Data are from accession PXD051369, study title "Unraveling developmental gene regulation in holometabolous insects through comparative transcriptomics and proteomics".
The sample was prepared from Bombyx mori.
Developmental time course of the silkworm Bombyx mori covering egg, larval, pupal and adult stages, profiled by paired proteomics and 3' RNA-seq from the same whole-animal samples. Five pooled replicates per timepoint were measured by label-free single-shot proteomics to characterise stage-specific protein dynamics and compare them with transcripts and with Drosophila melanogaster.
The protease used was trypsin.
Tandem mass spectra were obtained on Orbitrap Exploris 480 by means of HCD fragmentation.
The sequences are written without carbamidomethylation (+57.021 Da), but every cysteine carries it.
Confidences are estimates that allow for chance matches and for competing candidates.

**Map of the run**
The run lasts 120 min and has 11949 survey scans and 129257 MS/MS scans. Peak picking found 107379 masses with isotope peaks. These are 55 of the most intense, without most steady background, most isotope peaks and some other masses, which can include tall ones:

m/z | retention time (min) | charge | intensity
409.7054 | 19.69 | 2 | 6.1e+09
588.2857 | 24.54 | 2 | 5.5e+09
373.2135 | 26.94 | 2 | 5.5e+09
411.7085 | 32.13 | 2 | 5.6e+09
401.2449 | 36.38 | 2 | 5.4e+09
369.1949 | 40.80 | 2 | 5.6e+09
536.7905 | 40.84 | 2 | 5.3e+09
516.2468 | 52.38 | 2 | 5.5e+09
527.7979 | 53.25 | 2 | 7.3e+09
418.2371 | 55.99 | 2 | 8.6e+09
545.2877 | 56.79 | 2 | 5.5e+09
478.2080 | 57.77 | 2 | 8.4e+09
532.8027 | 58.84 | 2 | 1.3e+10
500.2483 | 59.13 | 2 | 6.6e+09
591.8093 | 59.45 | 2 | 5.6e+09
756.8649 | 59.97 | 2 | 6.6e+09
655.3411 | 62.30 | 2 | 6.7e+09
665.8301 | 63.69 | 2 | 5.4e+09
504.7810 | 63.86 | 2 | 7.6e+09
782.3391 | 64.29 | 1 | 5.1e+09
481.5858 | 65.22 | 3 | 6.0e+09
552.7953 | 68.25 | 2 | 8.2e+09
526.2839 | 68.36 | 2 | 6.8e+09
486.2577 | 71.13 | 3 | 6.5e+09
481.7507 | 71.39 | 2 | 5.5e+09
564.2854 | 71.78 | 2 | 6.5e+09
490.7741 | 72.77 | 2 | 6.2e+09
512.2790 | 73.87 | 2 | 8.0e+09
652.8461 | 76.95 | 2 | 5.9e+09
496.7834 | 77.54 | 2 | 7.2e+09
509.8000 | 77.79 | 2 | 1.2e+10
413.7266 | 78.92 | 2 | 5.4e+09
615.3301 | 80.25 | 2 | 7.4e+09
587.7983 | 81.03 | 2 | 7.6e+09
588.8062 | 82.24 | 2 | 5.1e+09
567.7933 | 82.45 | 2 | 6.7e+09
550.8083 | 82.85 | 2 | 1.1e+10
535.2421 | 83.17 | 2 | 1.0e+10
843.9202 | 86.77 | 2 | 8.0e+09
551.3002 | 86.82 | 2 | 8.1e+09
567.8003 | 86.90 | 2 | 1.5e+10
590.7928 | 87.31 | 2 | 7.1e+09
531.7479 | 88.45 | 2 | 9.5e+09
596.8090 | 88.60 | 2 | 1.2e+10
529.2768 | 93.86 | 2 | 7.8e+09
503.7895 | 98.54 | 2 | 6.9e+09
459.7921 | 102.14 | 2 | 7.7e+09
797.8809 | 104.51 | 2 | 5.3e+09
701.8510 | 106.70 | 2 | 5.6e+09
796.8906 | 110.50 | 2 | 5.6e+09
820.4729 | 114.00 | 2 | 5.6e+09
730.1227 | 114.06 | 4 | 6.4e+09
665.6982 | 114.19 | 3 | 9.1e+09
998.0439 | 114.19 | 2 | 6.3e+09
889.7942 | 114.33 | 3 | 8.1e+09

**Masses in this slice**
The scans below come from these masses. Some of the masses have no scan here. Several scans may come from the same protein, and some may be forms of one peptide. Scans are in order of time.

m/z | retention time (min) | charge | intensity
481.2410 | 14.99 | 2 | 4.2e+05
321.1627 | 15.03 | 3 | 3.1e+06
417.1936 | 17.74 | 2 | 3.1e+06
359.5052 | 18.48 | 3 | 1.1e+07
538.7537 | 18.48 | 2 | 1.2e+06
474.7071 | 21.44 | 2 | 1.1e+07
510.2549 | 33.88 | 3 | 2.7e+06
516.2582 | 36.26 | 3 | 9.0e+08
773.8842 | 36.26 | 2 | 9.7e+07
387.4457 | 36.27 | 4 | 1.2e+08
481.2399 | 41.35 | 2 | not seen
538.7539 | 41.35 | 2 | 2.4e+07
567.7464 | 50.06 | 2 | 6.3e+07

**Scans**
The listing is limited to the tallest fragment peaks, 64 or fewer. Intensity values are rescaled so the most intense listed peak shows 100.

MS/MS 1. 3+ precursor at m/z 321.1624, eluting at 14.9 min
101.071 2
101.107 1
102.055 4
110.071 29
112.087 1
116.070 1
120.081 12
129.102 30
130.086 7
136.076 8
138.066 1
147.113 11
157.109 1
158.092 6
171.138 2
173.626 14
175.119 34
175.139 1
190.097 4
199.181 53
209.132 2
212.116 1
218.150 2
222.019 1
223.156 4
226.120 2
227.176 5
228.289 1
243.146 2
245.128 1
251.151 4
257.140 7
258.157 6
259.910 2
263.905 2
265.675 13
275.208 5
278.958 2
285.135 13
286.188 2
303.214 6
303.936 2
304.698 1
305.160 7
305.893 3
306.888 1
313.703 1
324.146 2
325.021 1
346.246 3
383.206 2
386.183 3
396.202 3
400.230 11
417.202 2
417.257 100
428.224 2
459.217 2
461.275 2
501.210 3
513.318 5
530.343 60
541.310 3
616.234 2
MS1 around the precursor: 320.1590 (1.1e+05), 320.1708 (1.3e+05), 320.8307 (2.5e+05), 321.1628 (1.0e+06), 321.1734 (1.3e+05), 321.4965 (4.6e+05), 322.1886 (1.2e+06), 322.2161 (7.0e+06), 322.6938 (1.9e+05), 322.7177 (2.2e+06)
Sequence: HFTDDAKK, 0.85
Fragment assignments: y1+ at 147.11; y2+ at 275.21; y3+ at 346.25; y3++ at 173.63; y4+ at 461.28; b2+ at 285.14; b3+ at 386.18; b4+ at 501.21; b5+ at 616.23; y1-H2O+ at 129.10; y1-NH3+ at 130.09; a2+ at 257.14; Imm-K at 101.11; Imm-H at 110.07; Imm-F at 120.08

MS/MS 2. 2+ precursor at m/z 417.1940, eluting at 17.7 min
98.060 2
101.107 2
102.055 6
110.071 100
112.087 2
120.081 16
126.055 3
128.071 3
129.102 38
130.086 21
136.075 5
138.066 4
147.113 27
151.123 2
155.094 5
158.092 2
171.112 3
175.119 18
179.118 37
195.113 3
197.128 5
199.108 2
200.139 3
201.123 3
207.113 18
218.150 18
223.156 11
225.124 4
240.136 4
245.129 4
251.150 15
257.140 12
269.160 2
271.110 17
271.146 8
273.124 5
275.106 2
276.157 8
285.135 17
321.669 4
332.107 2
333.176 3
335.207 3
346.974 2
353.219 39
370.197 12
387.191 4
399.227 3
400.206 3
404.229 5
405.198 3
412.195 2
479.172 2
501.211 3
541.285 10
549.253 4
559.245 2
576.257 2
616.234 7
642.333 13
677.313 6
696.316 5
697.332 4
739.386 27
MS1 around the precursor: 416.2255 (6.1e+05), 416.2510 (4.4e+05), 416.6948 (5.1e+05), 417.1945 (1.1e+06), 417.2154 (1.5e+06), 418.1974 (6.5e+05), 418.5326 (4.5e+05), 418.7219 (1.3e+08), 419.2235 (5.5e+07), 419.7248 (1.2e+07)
Compared with scan 1, this peptide measures about 128.09 Da lighter. Shared peaks include that scan's b2+, b4+, b5+ and y1+. Moved by the same mass: that scan's y3+ to 218.15 (y2+ here), y4+ to 333.18 (y3+ here).
Sequence: HFTDDAK, 0.95
Fragment assignments: y1+ at 147.11; y2+ at 218.15; y3+ at 333.18; y5+ at 549.25; y6+ at 696.32; b2+ at 285.14; b4+ at 501.21; b5+ at 616.23; y1-H2O+ at 129.10; y1-NH3+ at 130.09; y2-H2O+ at 200.14; y2-NH3+ at 201.12; a2+ at 257.14; TDD internal at 332.11; Imm-K at 101.11; Imm-H at 110.07; Imm-F at 120.08

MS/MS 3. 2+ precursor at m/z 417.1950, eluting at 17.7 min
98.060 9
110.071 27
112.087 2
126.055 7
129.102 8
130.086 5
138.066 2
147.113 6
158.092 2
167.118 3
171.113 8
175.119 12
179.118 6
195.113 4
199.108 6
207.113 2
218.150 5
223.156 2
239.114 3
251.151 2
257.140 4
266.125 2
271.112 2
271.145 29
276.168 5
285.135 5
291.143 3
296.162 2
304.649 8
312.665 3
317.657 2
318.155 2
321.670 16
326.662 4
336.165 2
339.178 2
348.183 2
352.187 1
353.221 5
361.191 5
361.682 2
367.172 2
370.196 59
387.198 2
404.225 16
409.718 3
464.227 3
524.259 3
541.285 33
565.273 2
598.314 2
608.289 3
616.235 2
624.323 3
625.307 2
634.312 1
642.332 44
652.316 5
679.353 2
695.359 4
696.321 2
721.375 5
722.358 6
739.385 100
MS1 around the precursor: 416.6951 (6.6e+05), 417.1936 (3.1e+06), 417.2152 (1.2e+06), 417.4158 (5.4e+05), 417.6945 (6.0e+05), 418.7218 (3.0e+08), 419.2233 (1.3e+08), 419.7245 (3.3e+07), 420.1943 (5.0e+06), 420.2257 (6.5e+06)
The same precursor as scan 2 and at about the same time. Recurring here: that scan's b2+, b5+, y1+, y2+ and y6+.
Sequence: HFTDDAK, 0.55
Fragment assignments: y1+ at 147.11; y2+ at 218.15; y6+ at 696.32; b2+ at 285.14; b5+ at 616.24; y1-H2O+ at 129.10; y1-NH3+ at 130.09; y5-H2O++ at 266.13; a2+ at 257.14; Imm-H at 110.07

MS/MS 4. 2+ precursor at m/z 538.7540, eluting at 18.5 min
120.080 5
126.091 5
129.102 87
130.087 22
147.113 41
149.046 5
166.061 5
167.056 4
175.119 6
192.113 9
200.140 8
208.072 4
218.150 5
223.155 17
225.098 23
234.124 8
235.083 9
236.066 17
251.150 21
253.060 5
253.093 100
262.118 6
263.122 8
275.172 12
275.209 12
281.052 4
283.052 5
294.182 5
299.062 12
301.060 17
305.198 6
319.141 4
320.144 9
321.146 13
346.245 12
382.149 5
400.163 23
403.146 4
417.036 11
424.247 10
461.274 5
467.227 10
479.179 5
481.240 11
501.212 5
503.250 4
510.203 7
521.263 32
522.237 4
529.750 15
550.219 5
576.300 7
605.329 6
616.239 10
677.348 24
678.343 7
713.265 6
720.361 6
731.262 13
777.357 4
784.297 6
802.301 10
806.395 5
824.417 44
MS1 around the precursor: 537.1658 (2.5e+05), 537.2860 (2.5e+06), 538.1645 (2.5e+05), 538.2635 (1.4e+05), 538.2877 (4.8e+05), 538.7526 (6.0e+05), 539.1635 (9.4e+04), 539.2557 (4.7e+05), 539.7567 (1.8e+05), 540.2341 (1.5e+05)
Against scan 1, this peptide measures about 115.03 Da heavier. The peaks in common include scan 1's y1+, y2+, y3+ and y4+. Shifted by that mass: scan 1's b2+ to 400.16 (b3+ here), b3+ to 501.21 (b4+ here), b4+ to 616.24 (b5+ here), b5+ to 731.26 (b6+ here).
Sequence: DHFTDDAKK, 0.99
Fragment assignments: y1+ at 147.11; y2+ at 275.21; y3+ at 346.25; y4+ at 461.27; y5+ at 576.30; y6+ at 677.35; y7+ at 824.42; y8++ at 481.24; b2+ at 253.09; b3+ at 400.16; b4+ at 501.21; b5+ at 616.24; b6+ at 731.26; b7+ at 802.30; y1-H2O+ at 129.10; y1-NH3+ at 130.09; b2-H2O+ at 235.08; b3-H2O+ at 382.15; b7-H2O+ at 784.30; a2+ at 225.10; precursor-H2O++ at 529.75; AK internal at 200.14; TDDA internal at 403.15; FTDD internal at 479.18; Imm-F at 120.08

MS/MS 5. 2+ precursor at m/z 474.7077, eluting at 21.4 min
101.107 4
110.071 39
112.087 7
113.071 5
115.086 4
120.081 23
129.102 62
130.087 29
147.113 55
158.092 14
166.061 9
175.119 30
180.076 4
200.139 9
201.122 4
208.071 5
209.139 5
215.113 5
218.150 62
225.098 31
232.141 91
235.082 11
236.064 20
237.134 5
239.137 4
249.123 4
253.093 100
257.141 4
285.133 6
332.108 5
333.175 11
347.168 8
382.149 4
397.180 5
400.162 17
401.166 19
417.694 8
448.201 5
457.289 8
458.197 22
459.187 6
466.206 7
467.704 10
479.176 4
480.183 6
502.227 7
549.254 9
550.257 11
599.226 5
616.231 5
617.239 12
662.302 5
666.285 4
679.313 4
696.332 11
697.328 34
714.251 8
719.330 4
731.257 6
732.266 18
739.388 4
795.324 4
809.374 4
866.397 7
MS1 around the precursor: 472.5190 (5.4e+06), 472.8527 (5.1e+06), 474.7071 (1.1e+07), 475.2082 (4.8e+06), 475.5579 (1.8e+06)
Relative to scan 2, this peptide measures about 115.03 Da heavier. Shared peaks include scan 2's y1+, y2+, y3+, y5+ and y6+. Shifted by that mass: that scan's b2+ to 400.16 (b3+ here), b4+ to 616.23 (b5+ here), b5+ to 731.26 (b6+ here).
Sequence: DHFTDDAK, 0.99
Fragment assignments: y1+ at 147.11; y2+ at 218.15; y3+ at 333.18; y4+ at 448.20; y5+ at 549.25; y6+ at 696.33; b2+ at 253.09; b3+ at 400.16; b5+ at 616.23; b6+ at 731.26; y1-H2O+ at 129.10; y1-NH3+ at 130.09; y2-H2O+ at 200.14; y2-NH3+ at 201.12; b2-H2O+ at 235.08; b3-H2O+ at 382.15; a2+ at 225.10; FT internal at 249.12; HF-CO internal at 257.14; HF internal at 285.13; TDD internal at 332.11; FTDD internal at 479.18; Imm-K at 101.11; Imm-H at 110.07; Imm-F at 120.08

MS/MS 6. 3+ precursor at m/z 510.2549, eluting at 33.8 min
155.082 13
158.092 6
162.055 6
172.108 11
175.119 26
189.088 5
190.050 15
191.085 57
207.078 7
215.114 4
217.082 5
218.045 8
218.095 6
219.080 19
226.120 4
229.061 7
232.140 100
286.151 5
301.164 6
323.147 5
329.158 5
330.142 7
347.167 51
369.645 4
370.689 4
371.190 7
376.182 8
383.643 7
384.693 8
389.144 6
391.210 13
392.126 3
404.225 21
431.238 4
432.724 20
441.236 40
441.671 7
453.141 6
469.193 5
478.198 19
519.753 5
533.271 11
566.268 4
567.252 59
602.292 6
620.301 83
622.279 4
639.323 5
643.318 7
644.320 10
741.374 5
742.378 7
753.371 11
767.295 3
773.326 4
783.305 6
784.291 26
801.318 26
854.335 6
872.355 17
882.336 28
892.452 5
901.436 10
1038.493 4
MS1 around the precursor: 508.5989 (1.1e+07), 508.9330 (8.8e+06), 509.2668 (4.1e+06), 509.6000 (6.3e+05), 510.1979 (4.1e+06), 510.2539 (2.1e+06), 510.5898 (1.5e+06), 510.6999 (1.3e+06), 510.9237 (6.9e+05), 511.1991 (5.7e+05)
Sequence: KNTFHD[Dehydrated]AISETQR, 0.85
Fragment assignments: y1+ at 175.12; y3+ at 404.23; y4+ at 533.27; y5+ at 620.30; y8+ at 901.44; y9+ at 1038.49; y9++ at 519.75; y1-NH3+ at 158.09; y2-NH3+ at 286.15; y5-H2O+ at 602.29; b2-NH3+ at 226.12

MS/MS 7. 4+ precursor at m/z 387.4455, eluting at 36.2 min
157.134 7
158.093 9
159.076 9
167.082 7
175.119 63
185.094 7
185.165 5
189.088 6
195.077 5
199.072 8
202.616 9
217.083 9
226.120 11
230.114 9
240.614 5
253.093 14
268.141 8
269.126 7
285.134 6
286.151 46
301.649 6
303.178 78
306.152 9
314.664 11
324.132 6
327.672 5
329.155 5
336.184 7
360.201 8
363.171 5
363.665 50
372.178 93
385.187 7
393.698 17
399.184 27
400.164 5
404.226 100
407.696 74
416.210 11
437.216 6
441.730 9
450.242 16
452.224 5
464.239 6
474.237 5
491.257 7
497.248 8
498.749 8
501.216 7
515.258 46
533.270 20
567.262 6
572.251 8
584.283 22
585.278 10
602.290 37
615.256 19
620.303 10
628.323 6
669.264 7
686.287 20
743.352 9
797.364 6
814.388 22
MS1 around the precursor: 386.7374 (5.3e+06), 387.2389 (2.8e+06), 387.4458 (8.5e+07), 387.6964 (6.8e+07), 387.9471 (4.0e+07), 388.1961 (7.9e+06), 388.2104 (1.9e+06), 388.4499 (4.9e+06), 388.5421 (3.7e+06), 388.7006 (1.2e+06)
Relative to scan 6, the neutral mass is about 18.01 Da heavier. Shared peaks include that scan's y1+, y3+, y4+ and y5+.
Sequence: KNTFHDAISETQR, 0.99
Fragment assignments: y1+ at 175.12; y2+ at 303.18; y3+ at 404.23; y3++ at 202.62; y4+ at 533.27; y5+ at 620.30; y10++ at 602.29; b4+ at 491.26; b5+ at 628.32; b5++ at 314.66; b6+ at 743.35; b6++ at 372.18; b7+ at 814.39; b7++ at 407.70; b8++ at 464.24; y1-NH3+ at 158.09; y2-NH3+ at 286.15; y4-H2O+ at 515.26; y5-H2O++ at 301.65; b2-NH3+ at 226.12; b4-NH3+ at 474.24; b5-NH3++ at 306.15; b6-H2O++ at 363.17; b6-NH3++ at 363.67; b7-NH3+ at 797.36; b7-NH3++ at 399.18; b9-H2O++ at 498.75; SE-CO internal at 189.09; SE-H2O internal at 199.07; SE internal at 217.08; TQ internal at 230.11; HD internal at 253.09; FH internal at 285.13; HDA internal at 324.13; FHD internal at 400.16; HDAI internal at 437.22

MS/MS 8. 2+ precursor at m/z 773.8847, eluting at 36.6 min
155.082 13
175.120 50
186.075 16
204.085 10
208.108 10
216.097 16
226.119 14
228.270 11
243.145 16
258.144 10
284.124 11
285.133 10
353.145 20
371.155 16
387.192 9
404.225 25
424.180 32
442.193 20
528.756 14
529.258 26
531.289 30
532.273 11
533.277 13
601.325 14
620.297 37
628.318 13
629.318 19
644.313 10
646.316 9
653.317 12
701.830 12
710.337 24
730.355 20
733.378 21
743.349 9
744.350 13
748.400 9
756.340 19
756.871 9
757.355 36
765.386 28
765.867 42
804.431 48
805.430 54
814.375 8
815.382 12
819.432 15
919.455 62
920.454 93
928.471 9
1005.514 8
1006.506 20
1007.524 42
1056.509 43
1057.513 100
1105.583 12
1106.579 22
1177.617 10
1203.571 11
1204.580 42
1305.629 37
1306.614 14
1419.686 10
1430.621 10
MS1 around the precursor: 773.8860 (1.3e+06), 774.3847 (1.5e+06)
The same neutral mass as scan 7, at another charge and at about the same time. Recurring here: scan 7's b5+, b6+, b7+, y1+, y3+, y4+ and y5+.
Sequence: KNTFHDAISETQR, 0.99
Fragment assignments: y1+ at 175.12; y3+ at 404.23; y4+ at 533.28; y5+ at 620.30; y6+ at 733.38; y7+ at 804.43; y8+ at 919.46; y9+ at 1056.51; y9++ at 528.76; y10+ at 1203.57; b2+ at 243.15; b5+ at 628.32; b6+ at 743.35; b7+ at 814.38; y3-NH3+ at 387.19; y11-NH3++ at 644.31; b2-NH3+ at 226.12

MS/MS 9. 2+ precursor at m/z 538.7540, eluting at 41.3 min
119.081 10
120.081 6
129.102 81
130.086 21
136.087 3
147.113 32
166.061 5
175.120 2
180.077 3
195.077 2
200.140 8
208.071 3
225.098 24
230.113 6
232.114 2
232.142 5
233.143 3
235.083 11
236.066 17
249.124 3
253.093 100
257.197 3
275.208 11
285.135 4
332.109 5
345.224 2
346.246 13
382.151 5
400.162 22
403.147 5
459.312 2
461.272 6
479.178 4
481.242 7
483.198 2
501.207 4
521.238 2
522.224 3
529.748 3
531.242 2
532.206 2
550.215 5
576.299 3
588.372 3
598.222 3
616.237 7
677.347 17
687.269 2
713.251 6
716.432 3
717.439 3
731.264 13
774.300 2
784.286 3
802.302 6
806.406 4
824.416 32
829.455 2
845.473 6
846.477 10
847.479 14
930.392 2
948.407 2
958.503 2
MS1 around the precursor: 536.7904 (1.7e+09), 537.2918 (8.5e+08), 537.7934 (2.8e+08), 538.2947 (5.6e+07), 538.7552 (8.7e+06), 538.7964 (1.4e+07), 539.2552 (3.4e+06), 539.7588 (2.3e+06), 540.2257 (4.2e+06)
The same precursor as scan 4, but 23 min later. Shared peaks include scan 4's y1+, y2+, y3+, y4+, y5+, y6+, y7+ and y8++.
Sequence: DHFTDDAKK, 0.99
Fragment assignments: y1+ at 147.11; y2+ at 275.21; y3+ at 346.25; y4+ at 461.27; y5+ at 576.30; y6+ at 677.35; y7+ at 824.42; y8++ at 481.24; b2+ at 253.09; b3+ at 400.16; b4+ at 501.21; b5+ at 616.24; b6+ at 731.26; b7+ at 802.30; b8+ at 930.39; y1-H2O+ at 129.10; y1-NH3+ at 130.09; y2-H2O+ at 257.20; y7-H2O+ at 806.41; b2-H2O+ at 235.08; b3-H2O+ at 382.15; b4-H2O+ at 483.20; b5-H2O+ at 598.22; b6-H2O+ at 713.25; b7-H2O+ at 784.29; a2+ at 225.10; precursor-H2O++ at 529.75; AK internal at 200.14; FT internal at 249.12; HF internal at 285.14; TDD internal at 332.11; TDDA internal at 403.15; FTDD internal at 479.18; Imm-F at 120.08

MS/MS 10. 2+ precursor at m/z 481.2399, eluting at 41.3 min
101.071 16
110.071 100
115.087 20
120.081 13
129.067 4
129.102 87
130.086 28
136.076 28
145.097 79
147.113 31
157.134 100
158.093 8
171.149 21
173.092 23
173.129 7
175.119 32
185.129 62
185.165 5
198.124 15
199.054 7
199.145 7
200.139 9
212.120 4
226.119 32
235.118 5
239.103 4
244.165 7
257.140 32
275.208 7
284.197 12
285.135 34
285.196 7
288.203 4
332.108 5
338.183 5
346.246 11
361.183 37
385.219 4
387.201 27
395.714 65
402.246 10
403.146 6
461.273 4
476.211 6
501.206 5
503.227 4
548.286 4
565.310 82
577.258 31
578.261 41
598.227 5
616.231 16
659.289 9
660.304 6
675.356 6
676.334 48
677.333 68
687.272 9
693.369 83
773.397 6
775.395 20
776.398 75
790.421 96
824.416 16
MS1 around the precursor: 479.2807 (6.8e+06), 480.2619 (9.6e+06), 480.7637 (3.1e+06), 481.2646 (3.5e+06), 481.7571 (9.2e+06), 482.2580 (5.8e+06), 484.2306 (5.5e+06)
The same neutral mass as scan 1, at another charge, but 26 min later. Shared peaks include scan 1's b2+, b4+, b5+, y1+, y2+, y3+ and y4+.
Sequence: HFTDDAKK, 0.90
Fragment assignments: y1+ at 147.11; y2+ at 275.21; y3+ at 346.25; y4+ at 461.27; y7+ at 824.42; b2+ at 285.14; b4+ at 501.21; b5+ at 616.23; b6+ at 687.27; y1-H2O+ at 129.10; y1-NH3+ at 130.09; b5-H2O+ at 598.23; a2+ at 257.14; TDD internal at 332.11; TDDA internal at 403.15; Imm-H at 110.07; Imm-F at 120.08

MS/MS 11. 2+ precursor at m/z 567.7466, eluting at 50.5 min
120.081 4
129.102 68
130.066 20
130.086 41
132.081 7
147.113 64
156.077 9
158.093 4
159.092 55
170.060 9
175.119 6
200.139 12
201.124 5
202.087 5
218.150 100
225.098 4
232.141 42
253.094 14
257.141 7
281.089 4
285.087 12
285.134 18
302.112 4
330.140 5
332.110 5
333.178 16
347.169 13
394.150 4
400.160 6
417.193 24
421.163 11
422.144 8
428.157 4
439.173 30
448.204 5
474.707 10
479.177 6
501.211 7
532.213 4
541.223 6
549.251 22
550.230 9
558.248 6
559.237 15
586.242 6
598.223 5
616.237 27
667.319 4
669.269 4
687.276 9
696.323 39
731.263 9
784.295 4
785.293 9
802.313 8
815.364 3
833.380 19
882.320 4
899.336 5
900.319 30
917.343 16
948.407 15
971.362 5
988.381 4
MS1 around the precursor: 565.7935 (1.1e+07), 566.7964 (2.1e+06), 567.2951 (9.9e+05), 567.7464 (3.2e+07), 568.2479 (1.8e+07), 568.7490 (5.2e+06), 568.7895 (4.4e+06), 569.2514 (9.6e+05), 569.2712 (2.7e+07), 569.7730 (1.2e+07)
Compared with scan 5, this peptide measures about 186.08 Da heavier. The peaks in common include that scan's y1+, y2+, y3+, y4+, y5+ and y6+. Moved by the same mass: that scan's b2+ to 439.17 (b3+ here), b3+ to 586.24 (b4+ here), b5+ to 802.31 (b6+ here), b6+ to 917.34 (b7+ here).
Sequence: WDHFTDDAK, 0.99
Fragment assignments: y1+ at 147.11; y2+ at 218.15; y3+ at 333.18; y4+ at 448.20; y5+ at 549.25; y6+ at 696.32; y7+ at 833.38; y7++ at 417.19; y8+ at 948.41; y8++ at 474.71; b2+ at 302.11; b3+ at 439.17; b4+ at 586.24; b6+ at 802.31; b7+ at 917.34; b8+ at 988.38; y1-H2O+ at 129.10; y1-NH3+ at 130.09; y2-H2O+ at 200.14; y2-NH3+ at 201.12; y7-H2O+ at 815.36; b3-H2O+ at 421.16; b7-H2O+ at 899.34; a4+ at 558.25; precursor-NH3++ at 559.24; DH-CO internal at 225.10; DH internal at 253.09; HF-CO internal at 257.14; HF internal at 285.13; TDD internal at 332.11; DHF internal at 400.16; FTDD internal at 479.18; DHFT internal at 501.21; Imm-F at 120.08; Imm-W at 159.09

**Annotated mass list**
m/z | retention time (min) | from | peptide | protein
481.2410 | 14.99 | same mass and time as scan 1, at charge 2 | HFTDDAKK | Egg-specific protein (Q17219)
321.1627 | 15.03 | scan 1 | HFTDDAKK | Egg-specific protein (Q17219)
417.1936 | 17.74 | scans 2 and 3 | HFTDDAK | Egg-specific protein (Q17219)
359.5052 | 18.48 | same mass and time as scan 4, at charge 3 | DHFTDDAKK | Egg-specific protein (Q17219)
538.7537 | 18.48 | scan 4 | DHFTDDAKK | Egg-specific protein (Q17219)
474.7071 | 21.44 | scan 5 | DHFTDDAK | Egg-specific protein (Q17219)
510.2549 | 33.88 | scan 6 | KNTFHD[Dehydrated]AISETQR | Egg-specific protein (Q17219)
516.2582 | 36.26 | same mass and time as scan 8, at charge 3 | KNTFHDAISETQR | Egg-specific protein (Q17219)
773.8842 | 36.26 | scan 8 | KNTFHDAISETQR | Egg-specific protein (Q17219)
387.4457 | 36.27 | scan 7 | KNTFHDAISETQR | Egg-specific protein (Q17219)
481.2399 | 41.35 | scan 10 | HFTDDAKK | Egg-specific protein (Q17219)
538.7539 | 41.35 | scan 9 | DHFTDDAKK | Egg-specific protein (Q17219)
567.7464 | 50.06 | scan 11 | WDHFTDDAK | Egg-specific protein (Q17219)

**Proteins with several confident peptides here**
- Scans 1, 2, 4, 5, 6, 7, 8, 9, 10 and 11: 6 peptides of Egg-specific protein (693022, Q17219). These scans cover residues 161-182 of its 559 residues. Scan 3 may belong here too.